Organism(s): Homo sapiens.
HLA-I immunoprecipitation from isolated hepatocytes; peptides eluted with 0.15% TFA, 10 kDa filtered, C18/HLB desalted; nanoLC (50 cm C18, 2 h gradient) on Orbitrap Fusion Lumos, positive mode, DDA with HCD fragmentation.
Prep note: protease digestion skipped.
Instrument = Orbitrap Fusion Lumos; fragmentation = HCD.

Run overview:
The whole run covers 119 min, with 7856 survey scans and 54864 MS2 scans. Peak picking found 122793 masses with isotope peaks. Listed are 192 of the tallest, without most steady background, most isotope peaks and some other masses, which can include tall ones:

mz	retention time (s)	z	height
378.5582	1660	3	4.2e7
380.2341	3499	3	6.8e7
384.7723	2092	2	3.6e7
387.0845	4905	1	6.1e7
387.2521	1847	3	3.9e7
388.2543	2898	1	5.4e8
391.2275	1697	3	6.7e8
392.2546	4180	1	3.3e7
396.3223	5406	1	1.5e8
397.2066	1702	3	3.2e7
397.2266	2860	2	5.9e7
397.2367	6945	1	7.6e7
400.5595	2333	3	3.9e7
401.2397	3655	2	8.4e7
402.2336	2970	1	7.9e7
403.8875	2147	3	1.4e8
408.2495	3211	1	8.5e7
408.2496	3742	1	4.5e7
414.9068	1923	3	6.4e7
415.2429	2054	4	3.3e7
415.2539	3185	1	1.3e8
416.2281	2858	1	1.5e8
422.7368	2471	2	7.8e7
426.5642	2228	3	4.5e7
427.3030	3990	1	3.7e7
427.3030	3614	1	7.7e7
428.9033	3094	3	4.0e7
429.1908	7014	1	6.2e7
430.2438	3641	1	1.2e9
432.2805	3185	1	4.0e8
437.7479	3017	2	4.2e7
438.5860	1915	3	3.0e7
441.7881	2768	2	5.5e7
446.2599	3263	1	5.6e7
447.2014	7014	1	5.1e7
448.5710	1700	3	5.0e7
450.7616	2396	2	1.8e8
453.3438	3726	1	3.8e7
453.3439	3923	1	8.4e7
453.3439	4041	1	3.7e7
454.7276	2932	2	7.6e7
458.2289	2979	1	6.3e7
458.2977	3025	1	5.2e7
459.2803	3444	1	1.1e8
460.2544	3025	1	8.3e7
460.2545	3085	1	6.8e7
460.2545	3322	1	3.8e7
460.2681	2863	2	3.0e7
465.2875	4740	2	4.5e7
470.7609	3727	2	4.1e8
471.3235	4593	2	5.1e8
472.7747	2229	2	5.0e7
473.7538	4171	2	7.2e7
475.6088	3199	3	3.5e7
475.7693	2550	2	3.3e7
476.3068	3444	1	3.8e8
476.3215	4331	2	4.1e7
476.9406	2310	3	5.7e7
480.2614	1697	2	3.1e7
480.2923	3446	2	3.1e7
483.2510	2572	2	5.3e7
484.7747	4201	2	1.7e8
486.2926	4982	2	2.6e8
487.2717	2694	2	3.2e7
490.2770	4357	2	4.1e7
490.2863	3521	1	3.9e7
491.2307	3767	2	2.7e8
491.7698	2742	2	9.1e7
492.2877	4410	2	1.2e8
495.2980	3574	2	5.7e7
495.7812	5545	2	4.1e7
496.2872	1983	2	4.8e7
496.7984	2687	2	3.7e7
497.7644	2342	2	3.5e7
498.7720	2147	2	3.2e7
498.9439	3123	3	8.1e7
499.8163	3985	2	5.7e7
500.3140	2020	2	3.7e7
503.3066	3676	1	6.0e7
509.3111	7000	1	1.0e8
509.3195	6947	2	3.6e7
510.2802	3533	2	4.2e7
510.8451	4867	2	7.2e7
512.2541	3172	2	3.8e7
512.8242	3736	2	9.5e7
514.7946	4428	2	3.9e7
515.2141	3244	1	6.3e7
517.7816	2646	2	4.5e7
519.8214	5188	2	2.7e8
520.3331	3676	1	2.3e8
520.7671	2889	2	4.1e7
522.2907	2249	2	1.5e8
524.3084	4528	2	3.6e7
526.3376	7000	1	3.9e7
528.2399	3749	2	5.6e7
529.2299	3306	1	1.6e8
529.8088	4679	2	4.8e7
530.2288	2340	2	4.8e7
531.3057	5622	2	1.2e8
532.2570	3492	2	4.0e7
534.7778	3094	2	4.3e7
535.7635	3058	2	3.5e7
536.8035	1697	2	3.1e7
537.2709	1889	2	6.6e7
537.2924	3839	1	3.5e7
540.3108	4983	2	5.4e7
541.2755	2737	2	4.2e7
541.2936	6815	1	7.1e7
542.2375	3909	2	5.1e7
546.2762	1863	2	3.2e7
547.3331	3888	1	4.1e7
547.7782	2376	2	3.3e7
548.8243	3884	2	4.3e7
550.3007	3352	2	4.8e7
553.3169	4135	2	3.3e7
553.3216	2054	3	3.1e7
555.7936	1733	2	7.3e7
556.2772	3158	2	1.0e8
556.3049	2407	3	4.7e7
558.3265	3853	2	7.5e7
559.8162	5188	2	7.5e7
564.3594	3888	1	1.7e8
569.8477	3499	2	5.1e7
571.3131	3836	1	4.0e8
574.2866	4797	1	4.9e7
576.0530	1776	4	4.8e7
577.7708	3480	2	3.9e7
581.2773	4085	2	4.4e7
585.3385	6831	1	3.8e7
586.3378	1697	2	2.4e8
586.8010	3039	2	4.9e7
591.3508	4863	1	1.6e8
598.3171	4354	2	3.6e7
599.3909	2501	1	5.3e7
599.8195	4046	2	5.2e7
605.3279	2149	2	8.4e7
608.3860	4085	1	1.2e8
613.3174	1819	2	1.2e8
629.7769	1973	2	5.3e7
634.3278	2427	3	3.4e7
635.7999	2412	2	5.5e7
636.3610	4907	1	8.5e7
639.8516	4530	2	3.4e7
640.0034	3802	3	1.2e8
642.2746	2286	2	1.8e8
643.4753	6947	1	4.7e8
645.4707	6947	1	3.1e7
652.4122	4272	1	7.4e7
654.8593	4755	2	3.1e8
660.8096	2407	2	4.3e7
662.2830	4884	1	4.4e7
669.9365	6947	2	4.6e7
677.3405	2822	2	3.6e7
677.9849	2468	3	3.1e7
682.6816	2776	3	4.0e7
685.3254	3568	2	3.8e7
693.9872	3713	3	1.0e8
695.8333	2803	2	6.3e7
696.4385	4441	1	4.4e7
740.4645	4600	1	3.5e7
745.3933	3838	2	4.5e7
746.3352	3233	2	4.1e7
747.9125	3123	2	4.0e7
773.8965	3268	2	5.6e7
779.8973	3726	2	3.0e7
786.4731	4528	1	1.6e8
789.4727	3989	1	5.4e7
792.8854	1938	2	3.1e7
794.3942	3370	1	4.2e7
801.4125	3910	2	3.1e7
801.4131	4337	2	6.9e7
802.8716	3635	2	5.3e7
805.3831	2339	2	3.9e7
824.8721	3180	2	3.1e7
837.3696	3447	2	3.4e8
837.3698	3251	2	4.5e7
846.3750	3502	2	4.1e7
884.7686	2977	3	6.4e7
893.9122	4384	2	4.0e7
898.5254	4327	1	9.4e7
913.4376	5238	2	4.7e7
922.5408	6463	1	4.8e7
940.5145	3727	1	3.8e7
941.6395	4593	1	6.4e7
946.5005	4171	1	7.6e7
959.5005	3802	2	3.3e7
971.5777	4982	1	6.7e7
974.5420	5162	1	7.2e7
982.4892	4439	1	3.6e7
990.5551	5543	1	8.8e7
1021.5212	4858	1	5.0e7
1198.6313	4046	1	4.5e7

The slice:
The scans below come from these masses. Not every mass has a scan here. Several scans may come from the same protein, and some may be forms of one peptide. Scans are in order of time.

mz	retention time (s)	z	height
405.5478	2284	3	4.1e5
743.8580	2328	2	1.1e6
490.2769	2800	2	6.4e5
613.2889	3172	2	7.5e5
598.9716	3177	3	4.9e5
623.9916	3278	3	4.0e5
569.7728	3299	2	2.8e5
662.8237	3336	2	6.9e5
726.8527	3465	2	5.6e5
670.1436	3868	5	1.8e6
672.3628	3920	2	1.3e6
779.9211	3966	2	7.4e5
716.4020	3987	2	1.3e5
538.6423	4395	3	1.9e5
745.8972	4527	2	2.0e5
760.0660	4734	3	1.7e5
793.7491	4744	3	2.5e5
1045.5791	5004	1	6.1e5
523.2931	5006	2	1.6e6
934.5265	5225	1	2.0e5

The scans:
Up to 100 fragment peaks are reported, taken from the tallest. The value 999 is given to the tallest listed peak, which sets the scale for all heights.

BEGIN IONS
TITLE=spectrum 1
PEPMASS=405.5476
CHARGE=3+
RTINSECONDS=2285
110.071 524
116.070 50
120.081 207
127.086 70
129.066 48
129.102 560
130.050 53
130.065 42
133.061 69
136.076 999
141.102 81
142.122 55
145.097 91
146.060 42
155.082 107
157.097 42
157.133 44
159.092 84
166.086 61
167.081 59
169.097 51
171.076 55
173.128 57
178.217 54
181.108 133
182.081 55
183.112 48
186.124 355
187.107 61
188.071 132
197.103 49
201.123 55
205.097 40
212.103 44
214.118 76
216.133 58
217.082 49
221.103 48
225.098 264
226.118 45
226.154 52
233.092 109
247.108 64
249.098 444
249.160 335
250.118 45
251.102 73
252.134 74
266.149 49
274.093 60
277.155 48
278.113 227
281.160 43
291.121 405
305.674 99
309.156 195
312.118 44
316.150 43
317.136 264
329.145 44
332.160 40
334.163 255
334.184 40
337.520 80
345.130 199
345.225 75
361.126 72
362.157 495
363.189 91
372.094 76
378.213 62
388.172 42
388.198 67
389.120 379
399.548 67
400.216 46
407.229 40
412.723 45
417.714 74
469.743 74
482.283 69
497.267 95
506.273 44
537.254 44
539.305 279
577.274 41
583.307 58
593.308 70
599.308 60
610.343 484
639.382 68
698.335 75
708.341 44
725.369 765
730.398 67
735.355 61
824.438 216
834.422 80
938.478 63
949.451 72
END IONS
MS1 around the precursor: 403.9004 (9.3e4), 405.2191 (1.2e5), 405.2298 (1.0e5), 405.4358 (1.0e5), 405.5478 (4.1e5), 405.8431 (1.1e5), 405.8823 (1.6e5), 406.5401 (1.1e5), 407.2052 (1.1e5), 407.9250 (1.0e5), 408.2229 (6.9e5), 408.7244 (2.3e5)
Plausible peptides:
1. LYNVDAGHRAV, 99%
Matched peaks: 110.071 (H immonium), 136.076 (Y immonium), 249.160 (a(2)), 277.155 (b(2)), 305.674 (y(6)^2), 329.145 (int. NVD), 345.225 (y(3)), 363.189 (y(7)^2), 399.548 (precursor-18^3), 412.723 (y(8)^2), 469.743 (y(9)^2), 482.283 (y(4)), 539.305 (y(5)), 610.343 (y(6)), 708.341 (y(7)-17), 725.369 (y(7)), 824.438 (y(8)), 938.478 (y(9))

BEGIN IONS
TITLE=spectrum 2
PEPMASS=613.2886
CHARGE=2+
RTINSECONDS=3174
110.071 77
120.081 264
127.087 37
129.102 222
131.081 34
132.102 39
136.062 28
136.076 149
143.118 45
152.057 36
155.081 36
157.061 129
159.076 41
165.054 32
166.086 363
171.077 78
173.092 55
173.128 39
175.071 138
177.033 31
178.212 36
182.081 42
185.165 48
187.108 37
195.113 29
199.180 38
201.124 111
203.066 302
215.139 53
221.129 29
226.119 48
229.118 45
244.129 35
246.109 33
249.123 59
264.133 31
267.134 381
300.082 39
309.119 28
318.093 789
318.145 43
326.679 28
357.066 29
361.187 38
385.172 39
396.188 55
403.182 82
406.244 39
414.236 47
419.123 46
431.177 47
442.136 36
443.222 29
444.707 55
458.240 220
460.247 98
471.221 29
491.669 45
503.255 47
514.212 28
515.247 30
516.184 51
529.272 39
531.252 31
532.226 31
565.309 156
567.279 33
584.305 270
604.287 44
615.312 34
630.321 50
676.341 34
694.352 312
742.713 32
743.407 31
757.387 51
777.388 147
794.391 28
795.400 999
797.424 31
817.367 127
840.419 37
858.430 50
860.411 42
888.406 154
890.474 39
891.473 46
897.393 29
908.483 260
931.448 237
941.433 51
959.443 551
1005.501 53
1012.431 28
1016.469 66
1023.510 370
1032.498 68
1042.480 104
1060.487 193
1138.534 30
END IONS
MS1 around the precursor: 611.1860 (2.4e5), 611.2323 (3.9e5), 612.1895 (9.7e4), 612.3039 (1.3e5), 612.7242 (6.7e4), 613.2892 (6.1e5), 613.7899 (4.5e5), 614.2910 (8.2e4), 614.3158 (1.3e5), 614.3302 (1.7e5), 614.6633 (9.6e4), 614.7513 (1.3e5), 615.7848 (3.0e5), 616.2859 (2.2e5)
Plausible peptides:
1. SDDLTERAATF, 99%
Matched peaks: 120.081 (F immonium), 155.081 (int. AT-18), 166.086 (y(1)), 173.092 (int. AT), 175.071 (a(2)), 201.124 (int. DL-28), 203.066 (b(2)), 215.139 (int. LT), 226.119 (int. AAT-18), 229.118 (int. DL), 244.129 (int. AAT), 249.123 (y(2)-18), 267.134 (y(2)), 300.082 (b(3)-18), 318.093 (b(3)), 403.182 (a(4)), 431.177 (b(4)), 444.707 (b(8)^2), 471.221 (b(9)-18^2), 503.255 (y(9)-18^2), 514.212 (b(5)-18), 532.226 (b(5)), 565.309 (y(5)), 604.287 (precursor-18^2), 676.341 (y(6)-18), 694.352 (y(6)), 777.388 (y(7)-18), 795.400 (y(7)), 817.367 (b(7)), 860.411 (a(8)), 888.406 (b(8)), 890.474 (y(8)-18), 908.483 (y(8)), 931.448 (a(9)), 941.433 (b(9)-18), 959.443 (b(9)), 1005.501 (y(9)-18), 1023.510 (y(9)), 1032.498 (a(10)), 1042.480 (b(10)-18), 1060.487 (b(10)), 1138.534 (y(10))

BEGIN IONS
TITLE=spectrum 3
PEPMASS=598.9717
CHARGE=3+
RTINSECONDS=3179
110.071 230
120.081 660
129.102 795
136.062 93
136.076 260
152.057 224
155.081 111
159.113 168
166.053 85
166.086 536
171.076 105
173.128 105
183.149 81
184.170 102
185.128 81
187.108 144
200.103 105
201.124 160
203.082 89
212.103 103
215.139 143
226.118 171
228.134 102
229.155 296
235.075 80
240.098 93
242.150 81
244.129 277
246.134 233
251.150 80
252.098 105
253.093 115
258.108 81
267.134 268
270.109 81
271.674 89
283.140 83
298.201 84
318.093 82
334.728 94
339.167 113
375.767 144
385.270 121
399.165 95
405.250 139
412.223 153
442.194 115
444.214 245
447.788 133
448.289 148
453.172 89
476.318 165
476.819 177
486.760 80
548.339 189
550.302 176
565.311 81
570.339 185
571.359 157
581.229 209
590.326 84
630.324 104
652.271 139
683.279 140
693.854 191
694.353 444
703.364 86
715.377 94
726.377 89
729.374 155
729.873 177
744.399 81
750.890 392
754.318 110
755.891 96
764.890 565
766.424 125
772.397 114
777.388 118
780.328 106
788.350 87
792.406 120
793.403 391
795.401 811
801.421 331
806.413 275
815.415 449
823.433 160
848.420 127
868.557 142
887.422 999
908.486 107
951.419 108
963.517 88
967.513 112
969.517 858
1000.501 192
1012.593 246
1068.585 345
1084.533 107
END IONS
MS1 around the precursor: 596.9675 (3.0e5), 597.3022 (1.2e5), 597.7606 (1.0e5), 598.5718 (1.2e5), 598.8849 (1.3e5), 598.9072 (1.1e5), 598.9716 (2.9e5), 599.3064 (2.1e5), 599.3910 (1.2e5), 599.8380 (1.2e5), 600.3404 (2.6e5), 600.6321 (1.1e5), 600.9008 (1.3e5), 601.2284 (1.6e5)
Relative to scan 2, this peptide measures about 569.33 Da heavier. Recurring here: scan 2's y(1), y(2), y(5), y(6), y(7) and y(8). Moved by the same mass, divided by the ion's charge: scan 2's b(2) to 772.397 (b(7) here), b(3) to 887.422 (b(8) here), b(4) to 1000.501 (b(9) here), b(8)^2 to 729.374 (b(13)^2 here).
Plausible peptides:
1. VSRQVSDDLTERAATF, 99%
Matched peaks: 120.081 (F immonium), 159.113 (a(2)), 166.086 (y(1)), 187.108 (b(2)), 226.118 (int. AAT-18), 244.129 (int. AAT), 267.134 (y(2)), 318.093 (int. SDD), 339.167 (y(6)-17^2), 444.214 (b(8)^2), 565.311 (y(5)), 570.339 (b(5)), 693.854 (b(12)^2), 694.353 (y(6)), 729.374 (b(13)^2), 729.873 (b(13)^2+i), 744.399 (a(7)), 755.891 (b(14)-18^2), 764.890 (b(14)^2), 772.397 (b(7)), 777.388 (y(7)-18), 795.401 (y(7)), 806.413 (b(15)-18^2), 815.415 (b(15)^2), 848.420 (y(15)^2), 887.422 (b(8)), 908.486 (y(8)), 1000.501 (b(9)), 1084.533 (b(10)-17)

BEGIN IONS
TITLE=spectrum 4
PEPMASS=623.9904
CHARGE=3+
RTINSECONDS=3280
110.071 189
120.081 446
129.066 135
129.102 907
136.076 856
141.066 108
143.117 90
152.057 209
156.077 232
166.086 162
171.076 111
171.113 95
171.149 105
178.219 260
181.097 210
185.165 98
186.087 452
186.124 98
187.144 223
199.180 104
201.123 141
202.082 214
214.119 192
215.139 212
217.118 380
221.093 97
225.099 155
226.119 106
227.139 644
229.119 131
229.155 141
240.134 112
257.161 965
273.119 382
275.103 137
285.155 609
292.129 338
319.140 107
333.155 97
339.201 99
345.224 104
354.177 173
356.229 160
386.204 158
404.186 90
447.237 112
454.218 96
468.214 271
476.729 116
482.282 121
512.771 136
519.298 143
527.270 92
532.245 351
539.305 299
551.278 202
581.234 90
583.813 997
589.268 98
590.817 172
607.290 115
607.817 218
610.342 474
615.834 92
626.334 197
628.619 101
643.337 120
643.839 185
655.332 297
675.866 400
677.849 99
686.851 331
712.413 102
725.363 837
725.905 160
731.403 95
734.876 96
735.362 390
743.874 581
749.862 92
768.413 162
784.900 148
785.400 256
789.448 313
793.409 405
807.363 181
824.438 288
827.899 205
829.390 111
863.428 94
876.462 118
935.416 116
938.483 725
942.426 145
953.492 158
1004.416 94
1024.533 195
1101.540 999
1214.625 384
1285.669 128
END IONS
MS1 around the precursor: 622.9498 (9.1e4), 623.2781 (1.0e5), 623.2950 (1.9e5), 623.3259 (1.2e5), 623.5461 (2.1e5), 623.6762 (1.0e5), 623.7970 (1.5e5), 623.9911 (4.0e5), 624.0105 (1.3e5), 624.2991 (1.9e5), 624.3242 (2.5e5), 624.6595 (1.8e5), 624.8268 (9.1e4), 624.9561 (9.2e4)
Compared with scan 1, this peptide measures about 655.33 Da heavier. The peaks in common include scan 1's y(3), y(4), y(5), y(6), y(7), y(8) and y(9).
Plausible peptides:
1. AGGVVNSALYNVDAGHRAV, 99%
Matched peaks: 110.071 (H immonium), 129.066 (b(2)), 136.076 (Y immonium), 171.113 (y(2)-18), 186.087 (b(3)), 214.119 (int. GGV), 257.161 (a(4)), 273.119 (int. NSA), 285.155 (b(4)), 345.224 (y(3)), 386.204 (int. NSAL), 482.282 (y(4)), 539.305 (y(5)), 551.278 (y(10)^2), 607.817 (y(11)^2), 610.342 (y(6)), 643.337 (y(12)^2), 643.839 (y(12)^2+i), 677.849 (y(13)-18^2), 686.851 (y(13)^2), 725.363 (y(7)), 734.876 (y(14)-18^2), 735.362 (y(14)-17^2), 743.874 (y(14)^2), 784.900 (y(15)-17^2), 785.400 (y(15)-17^2+i), 793.409 (y(15)^2), 824.438 (y(8)), 938.483 (y(9)), 1101.540 (y(10)), 1214.625 (y(11)), 1285.669 (y(12))

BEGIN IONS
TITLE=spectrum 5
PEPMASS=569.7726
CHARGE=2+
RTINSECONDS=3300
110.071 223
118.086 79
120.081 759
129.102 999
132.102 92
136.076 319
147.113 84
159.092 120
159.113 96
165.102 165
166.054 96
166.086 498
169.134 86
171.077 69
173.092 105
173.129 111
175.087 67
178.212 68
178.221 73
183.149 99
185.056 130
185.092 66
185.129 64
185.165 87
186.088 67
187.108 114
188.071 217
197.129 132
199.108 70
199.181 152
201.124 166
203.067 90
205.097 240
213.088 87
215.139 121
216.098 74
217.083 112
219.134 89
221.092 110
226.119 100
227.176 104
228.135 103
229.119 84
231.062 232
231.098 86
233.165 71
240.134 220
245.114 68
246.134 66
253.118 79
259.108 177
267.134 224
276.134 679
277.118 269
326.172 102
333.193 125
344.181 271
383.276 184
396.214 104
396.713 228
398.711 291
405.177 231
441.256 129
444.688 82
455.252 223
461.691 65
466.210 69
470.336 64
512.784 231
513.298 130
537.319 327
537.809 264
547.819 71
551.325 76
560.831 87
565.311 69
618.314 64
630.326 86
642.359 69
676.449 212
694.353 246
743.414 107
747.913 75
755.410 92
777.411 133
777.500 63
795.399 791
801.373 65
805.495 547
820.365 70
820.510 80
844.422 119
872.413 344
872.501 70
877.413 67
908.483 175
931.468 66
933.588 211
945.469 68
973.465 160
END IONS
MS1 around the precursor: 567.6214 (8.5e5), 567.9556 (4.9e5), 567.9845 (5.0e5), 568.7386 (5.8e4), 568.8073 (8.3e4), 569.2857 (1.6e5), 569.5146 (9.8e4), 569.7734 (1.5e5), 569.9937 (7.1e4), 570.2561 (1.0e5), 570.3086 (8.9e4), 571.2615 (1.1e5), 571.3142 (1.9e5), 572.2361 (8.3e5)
Compared with scan 2, this peptide measures about 87.03 Da lighter. Recurring here: scan 2's y(1), y(2), y(5), y(6), y(7) and y(8). Shifted by that mass: scan 2's b(3) to 231.062 (b(2) here), b(8) to 801.373 (b(7) here), b(9) to 872.413 (b(8) here), b(10) to 973.465 (b(9) here).
Plausible peptides:
1. DDLTERAATF, 99%
Matched peaks: 120.081 (F immonium), 166.086 (y(1)), 203.067 (a(2)), 231.062 (b(2)), 267.134 (y(2)), 326.172 (int. LTE-18), 344.181 (int. LTE), 565.311 (y(5)), 694.353 (y(6)), 795.399 (y(7)), 801.373 (b(7)), 844.422 (a(8)), 872.413 (b(8)), 908.483 (y(8)), 945.469 (a(9)), 973.465 (b(9))

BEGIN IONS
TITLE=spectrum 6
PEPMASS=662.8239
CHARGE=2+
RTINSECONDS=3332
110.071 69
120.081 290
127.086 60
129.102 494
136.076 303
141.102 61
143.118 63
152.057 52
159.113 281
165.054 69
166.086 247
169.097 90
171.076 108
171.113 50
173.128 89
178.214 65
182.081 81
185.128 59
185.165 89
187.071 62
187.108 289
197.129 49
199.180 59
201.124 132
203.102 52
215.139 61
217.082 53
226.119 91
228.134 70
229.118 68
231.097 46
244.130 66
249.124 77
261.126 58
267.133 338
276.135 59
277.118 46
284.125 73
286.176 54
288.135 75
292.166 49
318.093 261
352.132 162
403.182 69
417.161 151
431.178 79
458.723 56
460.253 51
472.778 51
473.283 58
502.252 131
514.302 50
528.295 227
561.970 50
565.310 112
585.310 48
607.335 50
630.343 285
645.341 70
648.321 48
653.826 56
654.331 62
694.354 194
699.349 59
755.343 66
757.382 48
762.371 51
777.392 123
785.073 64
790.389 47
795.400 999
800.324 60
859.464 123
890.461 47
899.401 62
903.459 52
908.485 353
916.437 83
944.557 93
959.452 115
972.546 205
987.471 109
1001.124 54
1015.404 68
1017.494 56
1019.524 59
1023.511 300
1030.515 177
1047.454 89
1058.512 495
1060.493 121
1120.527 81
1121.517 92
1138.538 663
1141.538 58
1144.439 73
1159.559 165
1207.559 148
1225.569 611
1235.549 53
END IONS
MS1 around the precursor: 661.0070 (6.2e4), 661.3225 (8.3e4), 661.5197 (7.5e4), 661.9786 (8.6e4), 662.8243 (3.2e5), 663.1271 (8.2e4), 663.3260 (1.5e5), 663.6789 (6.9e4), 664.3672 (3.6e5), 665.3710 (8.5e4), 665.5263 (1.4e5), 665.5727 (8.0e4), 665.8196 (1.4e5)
Relative to scan 2, this peptide measures about 99.07 Da heavier. The peaks in common include scan 2's y(1), y(2), y(5), y(6), y(7), y(8), y(9) and y(10). Moved by the same mass: scan 2's b(3) to 417.161 (b(4) here), b(7) to 916.437 (b(8) here), b(8) to 987.471 (b(9) here), b(9) to 1058.512 (b(10) here), b(10) to 1159.559 (b(11) here).
Plausible peptides:
1. VSDDLTERAATF, 99%
Matched peaks: 120.081 (F immonium), 159.113 (a(2)), 166.086 (y(1)), 169.097 (b(2)-18), 187.108 (b(2)), 197.129 (int. LT-18), 201.124 (int. DL-28), 203.102 (int. TE-28), 215.139 (int. LT), 226.119 (int. AAT-18), 229.118 (int. DL), 231.097 (int. TE), 244.130 (int. AAT), 249.124 (y(2)-18), 267.133 (y(2)), 284.125 (b(3)-18), 318.093 (int. SDD), 417.161 (b(4)), 431.178 (int. SDDL), 458.723 (b(8)^2), 565.310 (y(5)), 694.354 (y(6)), 777.392 (y(7)-18), 795.400 (y(7)), 908.485 (y(8)), 916.437 (b(8)), 987.471 (b(9)), 1023.511 (y(9)), 1030.515 (a(10)), 1058.512 (b(10)), 1120.527 (y(10)-18), 1121.517 (y(10)-17), 1138.538 (y(10)), 1159.559 (b(11)), 1207.559 (y(11)-18), 1225.569 (y(11))

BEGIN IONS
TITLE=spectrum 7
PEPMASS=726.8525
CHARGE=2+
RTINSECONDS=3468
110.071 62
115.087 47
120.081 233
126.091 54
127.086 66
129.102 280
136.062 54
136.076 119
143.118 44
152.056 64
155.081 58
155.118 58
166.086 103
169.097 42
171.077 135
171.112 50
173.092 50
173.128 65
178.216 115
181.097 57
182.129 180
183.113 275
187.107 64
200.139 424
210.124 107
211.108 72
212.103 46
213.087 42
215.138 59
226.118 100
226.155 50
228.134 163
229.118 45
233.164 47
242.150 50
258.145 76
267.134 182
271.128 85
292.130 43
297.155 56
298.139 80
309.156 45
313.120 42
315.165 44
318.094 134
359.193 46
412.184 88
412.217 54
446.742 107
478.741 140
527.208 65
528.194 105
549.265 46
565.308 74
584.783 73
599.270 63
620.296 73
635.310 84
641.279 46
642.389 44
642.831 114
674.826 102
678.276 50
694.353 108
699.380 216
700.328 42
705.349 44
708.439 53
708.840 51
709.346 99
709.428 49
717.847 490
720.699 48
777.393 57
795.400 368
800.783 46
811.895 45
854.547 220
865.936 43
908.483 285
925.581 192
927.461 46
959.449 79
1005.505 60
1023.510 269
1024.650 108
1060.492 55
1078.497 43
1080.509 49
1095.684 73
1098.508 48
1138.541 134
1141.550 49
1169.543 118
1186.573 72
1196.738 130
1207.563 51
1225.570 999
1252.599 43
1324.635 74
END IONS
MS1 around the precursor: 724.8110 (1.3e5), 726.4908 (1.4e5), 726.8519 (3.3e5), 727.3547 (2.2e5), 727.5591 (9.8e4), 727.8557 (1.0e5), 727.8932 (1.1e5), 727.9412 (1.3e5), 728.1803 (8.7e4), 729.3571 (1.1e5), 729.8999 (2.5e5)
Against scan 6, the neutral mass is about 128.06 Da heavier. Recurring here: that scan's y(2), y(5), y(6), y(7), y(8), y(9), y(10) and y(11). Moved by the same mass: that scan's b(2) to 315.165 (b(3) here), b(10) to 1186.573 (b(11) here).
Plausible peptides:
1. QVSDDLTERAATF, 99%
Matched peaks: 120.081 (F immonium), 155.081 (int. AT-18), 166.086 (y(1)), 169.097 (int. VS-18), 173.092 (int. AT), 187.107 (int. VS), 200.139 (a(2)), 210.124 (b(2)-18), 211.108 (b(2)-17), 215.138 (int. LT), 228.134 (b(2)), 229.118 (int. DL), 267.134 (y(2)), 297.155 (b(3)-18), 298.139 (b(3)-17), 315.165 (b(3)), 318.094 (int. SDD), 412.184 (b(4)-18), 527.208 (b(5)-18), 528.194 (b(5)-17), 549.265 (b(10)-18^2), 565.308 (y(5)), 584.783 (b(11)-18^2), 635.310 (b(12)-18^2), 641.279 (b(6)-17), 694.353 (y(6)), 717.847 (precursor-18^2), 777.393 (y(7)-18), 795.400 (y(7)), 908.483 (y(8)), 1005.505 (y(9)-18), 1023.510 (y(9)), 1098.508 (b(10)-17), 1138.541 (y(10)), 1169.543 (b(11)-17), 1186.573 (b(11)), 1207.563 (y(11)-18), 1225.570 (y(11)), 1324.635 (y(12))

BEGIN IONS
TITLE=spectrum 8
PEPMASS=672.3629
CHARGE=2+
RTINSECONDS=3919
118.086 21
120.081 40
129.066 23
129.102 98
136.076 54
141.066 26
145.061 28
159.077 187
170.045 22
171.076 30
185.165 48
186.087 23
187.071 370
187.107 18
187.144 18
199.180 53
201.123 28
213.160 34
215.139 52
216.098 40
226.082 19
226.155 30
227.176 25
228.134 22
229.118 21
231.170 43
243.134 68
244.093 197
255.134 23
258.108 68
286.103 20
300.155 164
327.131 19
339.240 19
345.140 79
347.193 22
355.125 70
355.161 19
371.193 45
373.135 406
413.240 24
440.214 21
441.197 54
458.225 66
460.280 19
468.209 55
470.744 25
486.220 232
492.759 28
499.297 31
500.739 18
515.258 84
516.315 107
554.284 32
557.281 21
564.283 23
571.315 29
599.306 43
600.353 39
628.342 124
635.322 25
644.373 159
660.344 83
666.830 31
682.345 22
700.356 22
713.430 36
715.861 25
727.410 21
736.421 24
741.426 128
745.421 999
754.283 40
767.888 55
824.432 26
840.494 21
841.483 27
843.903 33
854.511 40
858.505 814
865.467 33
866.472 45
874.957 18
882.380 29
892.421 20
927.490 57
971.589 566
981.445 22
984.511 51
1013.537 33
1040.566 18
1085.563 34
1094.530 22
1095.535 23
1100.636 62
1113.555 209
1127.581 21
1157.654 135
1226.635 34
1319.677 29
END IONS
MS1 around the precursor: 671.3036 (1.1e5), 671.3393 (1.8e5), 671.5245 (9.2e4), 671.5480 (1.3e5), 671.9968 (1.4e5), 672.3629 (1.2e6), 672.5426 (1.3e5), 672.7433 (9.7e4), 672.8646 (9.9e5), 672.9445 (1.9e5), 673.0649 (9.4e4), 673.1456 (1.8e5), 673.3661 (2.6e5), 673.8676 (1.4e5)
Plausible peptides:
1. DAGELITQRELV, 99%
Matched peaks: 118.086 (y(1)), 129.066 (int. AG), 159.077 (a(2)), 187.071 (b(2)), 187.144 (int. IT-28), 199.180 (int. LI-28), 213.160 (y(2)-18), 215.139 (int. IT), 216.098 (a(3)), 226.082 (b(3)-18), 227.176 (int. LI), 231.170 (y(2)), 243.134 (int. EL), 244.093 (b(3)), 258.108 (int. AGE), 300.155 (int. GEL), 345.140 (a(4)), 355.125 (b(4)-18), 371.193 (int. AGEL), 373.135 (b(4)), 413.240 (int. GELI), 458.225 (a(5)), 468.209 (b(5)-18), 486.220 (b(5)), 492.759 (b(9)^2), 499.297 (int. ITQR), 515.258 (int. TQRE), 516.315 (y(4)), 557.281 (b(10)^2), 599.306 (b(6)), 644.373 (y(5)), 682.345 (b(7)-18), 700.356 (b(7)), 727.410 (y(6)-18), 745.421 (y(6)), 840.494 (y(7)-18), 841.483 (y(7)-17), 858.505 (y(7)), 971.589 (y(8)), 984.511 (b(9)), 1085.563 (a(10)), 1095.535 (b(10)-18), 1100.636 (y(9)), 1113.555 (b(10)), 1157.654 (y(10)), 1226.635 (b(11))

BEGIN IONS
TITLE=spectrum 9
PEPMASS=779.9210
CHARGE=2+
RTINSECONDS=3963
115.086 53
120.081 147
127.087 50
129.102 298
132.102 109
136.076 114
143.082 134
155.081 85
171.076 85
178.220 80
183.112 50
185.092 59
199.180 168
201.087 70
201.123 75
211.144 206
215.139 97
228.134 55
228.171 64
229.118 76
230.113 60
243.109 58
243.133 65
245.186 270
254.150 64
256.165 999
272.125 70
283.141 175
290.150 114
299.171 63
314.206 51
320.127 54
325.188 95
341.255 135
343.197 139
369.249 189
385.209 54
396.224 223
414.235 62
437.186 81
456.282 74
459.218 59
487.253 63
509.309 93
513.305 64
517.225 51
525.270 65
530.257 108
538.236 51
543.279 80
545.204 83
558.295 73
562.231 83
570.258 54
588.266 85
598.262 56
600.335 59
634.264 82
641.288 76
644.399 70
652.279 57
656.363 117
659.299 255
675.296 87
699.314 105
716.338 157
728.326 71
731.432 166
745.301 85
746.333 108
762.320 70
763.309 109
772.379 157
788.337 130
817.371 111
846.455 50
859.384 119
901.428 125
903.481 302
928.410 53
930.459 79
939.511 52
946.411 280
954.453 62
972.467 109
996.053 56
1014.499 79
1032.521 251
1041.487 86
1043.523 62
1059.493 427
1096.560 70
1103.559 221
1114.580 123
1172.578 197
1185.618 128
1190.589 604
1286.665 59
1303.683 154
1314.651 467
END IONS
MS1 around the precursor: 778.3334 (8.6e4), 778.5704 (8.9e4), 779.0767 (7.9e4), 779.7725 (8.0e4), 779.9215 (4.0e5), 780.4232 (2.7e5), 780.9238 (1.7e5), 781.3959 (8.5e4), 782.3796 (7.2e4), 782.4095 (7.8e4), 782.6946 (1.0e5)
Plausible peptides:
1. AAIISAEGDSKAAELI, 99%
Matched peaks: 115.086 (a(2)), 132.102 (y(1)), 143.082 (b(2)), 183.112 (int. IS-18), 201.087 (int. AE), 201.123 (int. IS), 215.139 (int. EL-28), 228.171 (a(3)), 243.133 (int. EL), 245.186 (y(2)), 256.165 (b(3)), 272.125 (int. AAE), 314.206 (int. IIS), 341.255 (a(4)), 369.249 (b(4)), 385.209 (int. AAEL), 456.282 (b(5)), 509.309 (b(6)-18), 543.279 (y(11)-18^2), 644.399 (y(6)), 656.363 (b(7)), 731.432 (y(7)), 846.455 (y(8)), 903.481 (y(9)), 1014.499 (y(10)-18), 1032.521 (y(10)), 1096.560 (b(12)-18), 1103.559 (y(11)), 1114.580 (b(12)), 1172.578 (y(12)-18), 1185.618 (b(13)), 1190.589 (y(12)), 1286.665 (a(14)), 1303.683 (y(13)), 1314.651 (b(14))

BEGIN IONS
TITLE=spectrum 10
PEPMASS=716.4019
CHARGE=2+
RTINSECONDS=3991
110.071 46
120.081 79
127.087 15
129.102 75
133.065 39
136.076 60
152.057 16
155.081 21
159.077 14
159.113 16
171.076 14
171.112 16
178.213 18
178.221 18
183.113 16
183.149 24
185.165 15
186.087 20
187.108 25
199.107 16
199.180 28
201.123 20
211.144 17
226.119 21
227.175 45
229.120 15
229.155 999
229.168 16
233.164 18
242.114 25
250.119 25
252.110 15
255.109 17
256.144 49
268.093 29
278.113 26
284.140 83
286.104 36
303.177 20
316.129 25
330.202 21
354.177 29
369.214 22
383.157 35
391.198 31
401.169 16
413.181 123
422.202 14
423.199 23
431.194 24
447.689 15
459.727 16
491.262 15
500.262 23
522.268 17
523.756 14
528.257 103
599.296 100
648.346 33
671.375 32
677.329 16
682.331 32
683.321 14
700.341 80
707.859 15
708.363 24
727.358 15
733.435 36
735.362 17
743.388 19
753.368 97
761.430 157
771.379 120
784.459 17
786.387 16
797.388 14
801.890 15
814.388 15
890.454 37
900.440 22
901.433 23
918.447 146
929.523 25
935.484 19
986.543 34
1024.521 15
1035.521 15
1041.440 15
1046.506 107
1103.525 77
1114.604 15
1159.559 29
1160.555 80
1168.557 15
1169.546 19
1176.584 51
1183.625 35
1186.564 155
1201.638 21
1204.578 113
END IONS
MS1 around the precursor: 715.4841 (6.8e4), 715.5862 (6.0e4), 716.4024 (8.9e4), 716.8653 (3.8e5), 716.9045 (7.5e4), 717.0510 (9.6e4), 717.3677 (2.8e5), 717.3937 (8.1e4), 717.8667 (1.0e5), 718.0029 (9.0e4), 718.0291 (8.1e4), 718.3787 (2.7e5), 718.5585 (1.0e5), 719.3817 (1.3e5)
Plausible peptides:
1. RNITYLPAGQSVL, 90%
Matched peaks: 136.076 (Y immonium), 648.346 (b(5)), 671.375 (y(7)), 733.435 (a(6)), 761.430 (b(6)), 784.459 (y(8)), 929.523 (b(8)), 986.543 (b(9)), 1114.604 (b(10)), 1183.625 (b(11)-18), 1201.638 (b(11))
Probable co-eluting peptide: NYLHATAFQGTPL (2+), giving 229.155 (y(2)), 278.113 (b(2)), 330.202 (y(3)), 391.198 (b(3)), 528.257 (b(4)), 599.296 (b(5)), 700.341 (b(6)), 771.379 (b(7)), 918.447 (b(8)), 1046.506 (b(9)), 1103.525 (b(10)), 1204.578 (b(11))

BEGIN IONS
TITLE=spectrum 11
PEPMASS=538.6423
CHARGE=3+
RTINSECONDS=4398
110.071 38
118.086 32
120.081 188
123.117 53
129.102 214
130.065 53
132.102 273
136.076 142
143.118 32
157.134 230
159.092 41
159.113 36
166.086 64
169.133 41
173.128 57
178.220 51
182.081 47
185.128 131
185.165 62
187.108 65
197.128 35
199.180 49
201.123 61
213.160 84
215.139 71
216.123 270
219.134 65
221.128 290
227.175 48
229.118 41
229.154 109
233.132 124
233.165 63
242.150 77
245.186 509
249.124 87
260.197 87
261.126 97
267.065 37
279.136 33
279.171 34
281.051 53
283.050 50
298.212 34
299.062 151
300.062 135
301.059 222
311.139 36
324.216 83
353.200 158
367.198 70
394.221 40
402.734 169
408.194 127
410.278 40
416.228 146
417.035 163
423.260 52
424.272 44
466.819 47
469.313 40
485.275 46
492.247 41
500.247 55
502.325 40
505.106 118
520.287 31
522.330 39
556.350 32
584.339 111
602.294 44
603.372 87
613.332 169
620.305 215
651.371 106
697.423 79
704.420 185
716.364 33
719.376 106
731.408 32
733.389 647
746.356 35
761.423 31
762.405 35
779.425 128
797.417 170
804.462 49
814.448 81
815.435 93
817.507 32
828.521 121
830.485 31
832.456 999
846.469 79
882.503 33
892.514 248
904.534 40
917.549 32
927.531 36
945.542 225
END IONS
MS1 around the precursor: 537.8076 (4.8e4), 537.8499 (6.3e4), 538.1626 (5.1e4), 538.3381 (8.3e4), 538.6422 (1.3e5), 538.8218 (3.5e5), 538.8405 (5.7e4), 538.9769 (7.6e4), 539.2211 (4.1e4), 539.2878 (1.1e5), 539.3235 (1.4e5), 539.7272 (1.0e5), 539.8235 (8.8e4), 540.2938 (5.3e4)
Plausible peptides:
1. DERVLPSITTEILK, 90%
Matched peaks: 129.102 (y(1)-18), 260.197 (y(2)), 500.247 (b(4)), 502.325 (y(4)), 603.372 (y(5)), 613.332 (b(5)), 704.420 (y(6)), 797.417 (b(7)), 817.507 (y(7)), 904.534 (y(8))

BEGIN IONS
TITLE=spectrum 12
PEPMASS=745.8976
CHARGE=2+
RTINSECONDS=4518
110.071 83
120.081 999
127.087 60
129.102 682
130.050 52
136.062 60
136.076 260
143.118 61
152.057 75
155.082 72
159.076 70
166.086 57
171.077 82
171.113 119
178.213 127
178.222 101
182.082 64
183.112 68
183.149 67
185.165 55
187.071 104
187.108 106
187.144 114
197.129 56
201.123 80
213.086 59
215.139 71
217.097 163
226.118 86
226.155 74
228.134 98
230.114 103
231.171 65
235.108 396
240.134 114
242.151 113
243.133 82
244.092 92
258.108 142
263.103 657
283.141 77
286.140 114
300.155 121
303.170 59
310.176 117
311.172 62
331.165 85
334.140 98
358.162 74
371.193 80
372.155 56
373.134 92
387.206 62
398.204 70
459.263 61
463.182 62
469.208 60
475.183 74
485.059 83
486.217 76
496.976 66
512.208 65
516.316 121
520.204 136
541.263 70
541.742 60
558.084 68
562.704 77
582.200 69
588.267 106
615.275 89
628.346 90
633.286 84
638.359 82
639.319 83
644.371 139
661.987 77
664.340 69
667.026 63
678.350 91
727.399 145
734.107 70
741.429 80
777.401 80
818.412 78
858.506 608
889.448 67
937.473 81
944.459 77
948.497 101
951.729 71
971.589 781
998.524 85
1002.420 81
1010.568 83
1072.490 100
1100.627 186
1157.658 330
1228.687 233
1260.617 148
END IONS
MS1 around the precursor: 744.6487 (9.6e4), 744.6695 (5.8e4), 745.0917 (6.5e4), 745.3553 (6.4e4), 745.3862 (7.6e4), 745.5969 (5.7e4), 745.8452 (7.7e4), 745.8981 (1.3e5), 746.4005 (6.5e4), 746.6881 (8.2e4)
Relative to scan 8, the neutral mass is about 147.07 Da heavier. Shared peaks include scan 8's y(2), y(4), y(5), y(7), y(8), y(9) and y(10). Shifted by that mass: scan 8's b(2) to 334.140 (b(3) here), b(4) to 520.204 (b(5) here), b(5) to 633.286 (b(6) here), b(10) to 1260.617 (b(11) here).
Plausible peptides:
1. FDAGELITQRELV, 99%
Matched peaks: 120.081 (F immonium), 159.076 (int. DA-28), 187.071 (int. DA), 187.144 (int. IT-28), 197.129 (int. IT-18), 215.139 (int. IT), 230.114 (int. TQ), 231.171 (y(2)), 235.108 (a(2)), 243.133 (int. EL), 244.092 (int. DAG), 258.108 (int. AGE), 263.103 (b(2)), 300.155 (int. GEL), 334.140 (b(3)), 371.193 (int. AGEL), 373.134 (int. DAGE), 516.316 (y(4)), 520.204 (b(5)), 615.275 (b(6)-18), 633.286 (b(6)), 644.371 (y(5)), 678.350 (b(12)-18^2), 727.399 (y(6)-18), 858.506 (y(7)), 971.589 (y(8)), 1100.627 (y(9)), 1157.658 (y(10)), 1228.687 (y(11)), 1260.617 (b(11))

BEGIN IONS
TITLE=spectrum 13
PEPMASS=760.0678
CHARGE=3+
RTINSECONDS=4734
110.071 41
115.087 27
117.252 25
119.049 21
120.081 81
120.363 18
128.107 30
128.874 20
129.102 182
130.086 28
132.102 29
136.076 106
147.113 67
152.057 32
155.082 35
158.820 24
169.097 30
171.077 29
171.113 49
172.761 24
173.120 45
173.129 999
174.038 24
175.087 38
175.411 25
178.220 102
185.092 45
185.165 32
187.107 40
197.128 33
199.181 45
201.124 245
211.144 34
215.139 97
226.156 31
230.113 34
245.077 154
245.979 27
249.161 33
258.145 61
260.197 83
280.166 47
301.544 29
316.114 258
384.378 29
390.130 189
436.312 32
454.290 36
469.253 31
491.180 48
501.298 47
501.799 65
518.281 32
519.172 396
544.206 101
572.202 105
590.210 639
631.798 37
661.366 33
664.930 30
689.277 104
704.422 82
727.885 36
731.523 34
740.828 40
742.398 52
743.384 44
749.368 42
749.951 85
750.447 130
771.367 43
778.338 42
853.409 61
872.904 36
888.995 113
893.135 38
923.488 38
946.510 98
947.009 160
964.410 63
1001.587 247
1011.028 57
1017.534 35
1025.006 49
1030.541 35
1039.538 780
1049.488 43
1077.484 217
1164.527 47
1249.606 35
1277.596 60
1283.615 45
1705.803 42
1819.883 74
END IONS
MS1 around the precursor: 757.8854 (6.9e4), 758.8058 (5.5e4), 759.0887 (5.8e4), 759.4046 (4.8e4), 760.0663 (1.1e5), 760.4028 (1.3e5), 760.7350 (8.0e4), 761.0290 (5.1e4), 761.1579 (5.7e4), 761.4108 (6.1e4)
Compared with scan 11, the neutral mass is about 664.28 Da heavier. Recurring here: that scan's y(2) and y(6). Moved by the same mass: that scan's b(4) to 1164.527 (b(10) here), b(5) to 1277.596 (b(11) here).
Plausible peptides:
1. SIGEDYDERVLPSITTEILK, 99%
Matched peaks: 129.102 (y(1)-18), 130.086 (y(1)-17), 136.076 (Y immonium), 147.113 (y(1)), 173.129 (a(2)), 201.124 (b(2)), 258.145 (b(3)), 260.197 (y(2)), 501.298 (y(9)^2), 704.422 (y(6)), 749.951 (y(13)^2), 750.447 (y(13)^2+i), 888.995 (y(15)^2), 946.510 (y(16)^2), 947.009 (y(16)^2+i), 1001.587 (y(9)), 1011.028 (y(17)^2), 1030.541 (y(18)-18^2), 1039.538 (y(18)^2), 1164.527 (b(10)), 1249.606 (a(11)), 1277.596 (b(11))

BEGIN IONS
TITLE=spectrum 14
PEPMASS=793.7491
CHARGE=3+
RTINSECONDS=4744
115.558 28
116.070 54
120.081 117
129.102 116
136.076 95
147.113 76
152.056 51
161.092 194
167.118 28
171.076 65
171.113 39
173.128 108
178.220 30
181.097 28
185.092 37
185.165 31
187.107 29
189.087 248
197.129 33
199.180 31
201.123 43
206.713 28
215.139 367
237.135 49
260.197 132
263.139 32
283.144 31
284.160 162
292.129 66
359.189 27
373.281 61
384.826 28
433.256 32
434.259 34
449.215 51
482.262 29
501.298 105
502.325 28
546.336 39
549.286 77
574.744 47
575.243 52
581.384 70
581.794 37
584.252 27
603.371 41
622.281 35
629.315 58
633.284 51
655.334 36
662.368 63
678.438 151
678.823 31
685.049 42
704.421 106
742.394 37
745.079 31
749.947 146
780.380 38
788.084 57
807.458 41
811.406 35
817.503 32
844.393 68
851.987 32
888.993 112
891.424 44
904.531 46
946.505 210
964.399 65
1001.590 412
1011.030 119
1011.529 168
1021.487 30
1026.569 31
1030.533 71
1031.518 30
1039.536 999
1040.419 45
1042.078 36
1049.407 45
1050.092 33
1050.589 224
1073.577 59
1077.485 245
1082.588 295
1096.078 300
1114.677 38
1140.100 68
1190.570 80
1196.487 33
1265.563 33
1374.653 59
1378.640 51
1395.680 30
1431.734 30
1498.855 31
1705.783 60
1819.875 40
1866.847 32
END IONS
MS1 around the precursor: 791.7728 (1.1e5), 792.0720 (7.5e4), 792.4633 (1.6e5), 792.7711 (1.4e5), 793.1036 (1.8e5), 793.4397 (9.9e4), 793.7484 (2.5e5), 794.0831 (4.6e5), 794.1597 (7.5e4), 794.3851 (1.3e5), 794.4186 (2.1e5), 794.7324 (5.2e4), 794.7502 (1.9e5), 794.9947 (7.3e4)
Compared with scan 13, the neutral mass is about 101.04 Da heavier. The peaks in common include scan 13's y(6), y(9), y(9)^2, y(13)^2, y(15)^2, y(16)^2, y(17)^2 and y(18)^2. Shifted by that mass: scan 13's b(3) to 359.189 (b(4) here), b(10) to 1265.563 (b(11) here), b(11) to 1378.640 (b(12) here).
Plausible peptides:
1. TSIGEDYDERVLPSITTEILK, 99%
Matched peaks: 129.102 (y(1)-18), 136.076 (Y immonium), 147.113 (y(1)), 161.092 (a(2)), 171.076 (b(2)-18), 171.113 (int. IG), 173.128 (int. SI-28), 185.092 (int. PS), 189.087 (b(2)), 197.129 (int. IT-18), 201.123 (int. SI), 215.139 (int. IT), 260.197 (y(2)), 284.160 (b(3)-18), 359.189 (b(4)), 373.281 (y(3)), 501.298 (y(9)^2), 502.325 (y(4)), 574.744 (b(10)-18^2), 575.243 (b(10)-17^2), 603.371 (y(5)), 629.315 (int. PSITTE), 633.284 (b(11)^2), 704.421 (y(6)), 749.947 (y(13)^2), 807.458 (y(14)^2), 817.503 (y(7)), 888.993 (y(15)^2), 904.531 (y(8)), 946.505 (y(16)^2), 1001.590 (y(9)), 1011.030 (y(17)^2), 1011.529 (y(17)^2+i), 1030.533 (y(18)-18^2), 1039.536 (y(18)^2), 1096.078 (y(19)^2), 1114.677 (y(10)), 1265.563 (b(11)), 1378.640 (b(12))

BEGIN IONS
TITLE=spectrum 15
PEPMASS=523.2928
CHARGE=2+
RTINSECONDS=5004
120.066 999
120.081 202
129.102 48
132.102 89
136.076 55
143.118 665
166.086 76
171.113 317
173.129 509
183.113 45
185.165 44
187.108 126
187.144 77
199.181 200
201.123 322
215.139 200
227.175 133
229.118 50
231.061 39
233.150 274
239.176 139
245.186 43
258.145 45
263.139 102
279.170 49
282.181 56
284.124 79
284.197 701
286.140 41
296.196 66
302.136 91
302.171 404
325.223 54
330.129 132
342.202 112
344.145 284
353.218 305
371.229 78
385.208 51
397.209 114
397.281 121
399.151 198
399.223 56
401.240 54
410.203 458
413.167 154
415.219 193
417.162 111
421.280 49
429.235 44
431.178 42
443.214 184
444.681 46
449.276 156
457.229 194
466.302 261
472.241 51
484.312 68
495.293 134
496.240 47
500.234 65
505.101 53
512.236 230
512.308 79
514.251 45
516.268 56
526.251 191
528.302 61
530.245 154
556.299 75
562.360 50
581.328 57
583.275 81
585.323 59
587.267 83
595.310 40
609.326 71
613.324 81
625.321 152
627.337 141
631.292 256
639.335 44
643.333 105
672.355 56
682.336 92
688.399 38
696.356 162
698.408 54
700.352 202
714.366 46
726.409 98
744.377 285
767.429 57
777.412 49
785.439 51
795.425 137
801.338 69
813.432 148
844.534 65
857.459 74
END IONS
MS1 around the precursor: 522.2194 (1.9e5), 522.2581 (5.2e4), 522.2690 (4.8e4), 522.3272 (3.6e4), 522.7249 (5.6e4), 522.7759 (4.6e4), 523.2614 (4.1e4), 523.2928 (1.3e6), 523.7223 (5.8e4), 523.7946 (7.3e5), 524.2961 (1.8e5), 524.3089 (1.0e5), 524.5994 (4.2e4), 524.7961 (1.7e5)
Plausible peptides:
1. GLILDDVSLT, 99%
Matched peaks: 120.066 (y(1)), 143.118 (a(2)), 171.113 (b(2)), 215.139 (y(2)-18), 233.150 (y(2)), 284.124 (int. DVS-18), 284.197 (b(3)), 302.136 (int. DVS), 302.171 (y(3)-18), 330.129 (int. DDV), 342.202 (int. ILD), 344.145 (int. LDD), 397.281 (b(4)), 401.240 (y(4)-18), 415.219 (int. DVSL), 417.162 (int. DDVS), 443.214 (int. LDDV), 457.229 (int. ILDD), 484.312 (a(5)), 512.308 (b(5)), 516.268 (y(5)-18), 609.326 (b(6)-18), 627.337 (b(6)), 631.292 (y(6)-18), 698.408 (a(7)), 726.409 (b(7)), 744.377 (y(7)-18), 785.439 (a(8)), 795.425 (b(8)-18), 813.432 (b(8)), 857.459 (y(8)-18)

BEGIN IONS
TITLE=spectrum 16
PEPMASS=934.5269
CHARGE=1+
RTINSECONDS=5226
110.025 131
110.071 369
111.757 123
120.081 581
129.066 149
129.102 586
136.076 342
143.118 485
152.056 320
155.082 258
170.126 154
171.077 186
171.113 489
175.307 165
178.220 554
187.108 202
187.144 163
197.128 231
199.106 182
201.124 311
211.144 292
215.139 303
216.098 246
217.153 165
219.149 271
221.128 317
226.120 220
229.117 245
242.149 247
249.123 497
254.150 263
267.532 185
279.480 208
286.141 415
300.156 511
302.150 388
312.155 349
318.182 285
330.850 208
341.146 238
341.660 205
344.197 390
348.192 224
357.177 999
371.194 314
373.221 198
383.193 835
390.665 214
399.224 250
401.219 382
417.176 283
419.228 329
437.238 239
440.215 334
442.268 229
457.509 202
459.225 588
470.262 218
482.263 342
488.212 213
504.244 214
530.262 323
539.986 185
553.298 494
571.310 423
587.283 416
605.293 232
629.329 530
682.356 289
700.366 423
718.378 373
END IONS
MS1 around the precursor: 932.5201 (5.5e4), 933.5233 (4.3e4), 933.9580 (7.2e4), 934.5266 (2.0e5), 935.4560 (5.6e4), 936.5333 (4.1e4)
Plausible peptides:
1. AVADLTFVV, 95%
Matched peaks: 120.081 (F immonium), 143.118 (a(2)), 171.113 (b(2)), 217.153 (y(2)), 242.149 (b(3)), 286.141 (int. VAD), 300.156 (int. ADL), 348.192 (int. TFV), 357.177 (b(4)), 399.224 (int. VADL), 442.268 (a(5)), 470.262 (b(5)), 553.298 (b(6)-18), 571.310 (b(6)), 700.366 (b(7)-18), 718.378 (b(7))

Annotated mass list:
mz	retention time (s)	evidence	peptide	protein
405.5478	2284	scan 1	LYNVDAGHRAV	PHB1
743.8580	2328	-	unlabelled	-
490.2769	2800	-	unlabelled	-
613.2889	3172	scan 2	SDDLTERAATF	PHB1
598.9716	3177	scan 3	VSRQVSDDLTERAATF	PHB1
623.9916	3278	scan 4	AGGVVNSALYNVDAGHRAV	PHB1
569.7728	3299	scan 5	DDLTERAATF	PHB1
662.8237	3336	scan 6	VSDDLTERAATF	PHB1
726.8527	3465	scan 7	QVSDDLTERAATF	PHB1
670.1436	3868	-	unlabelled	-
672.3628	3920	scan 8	DAGELITQRELV	PHB1
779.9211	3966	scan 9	AAIISAEGDSKAAELI	PHB1
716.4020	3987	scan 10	RNITYLPAGQSVL	PHB1
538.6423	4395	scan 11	DERVLPSITTEILK	PHB1
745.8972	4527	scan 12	FDAGELITQRELV	PHB1
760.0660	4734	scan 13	SIGEDYDERVLPSITTEILK	PHB1
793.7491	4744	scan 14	TSIGEDYDERVLPSITTEILK	PHB1
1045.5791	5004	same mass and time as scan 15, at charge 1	GLILDDVSLT	PHB1
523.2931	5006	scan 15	GLILDDVSLT	PHB1
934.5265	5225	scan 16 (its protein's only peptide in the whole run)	AVADLTFVV	APLNR (rests on one peptide)

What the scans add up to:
- Scans 1, 2, 3, 4, 5, 6, 7, 8, 9, 10, 11, 12, 13, 14 and 15: 15 peptides of Prohibitin 1 (PHB1, P35232). These scans cover residues 19-37, 108-128, 134-171, 209-224 and 255-267 of its 272 residues.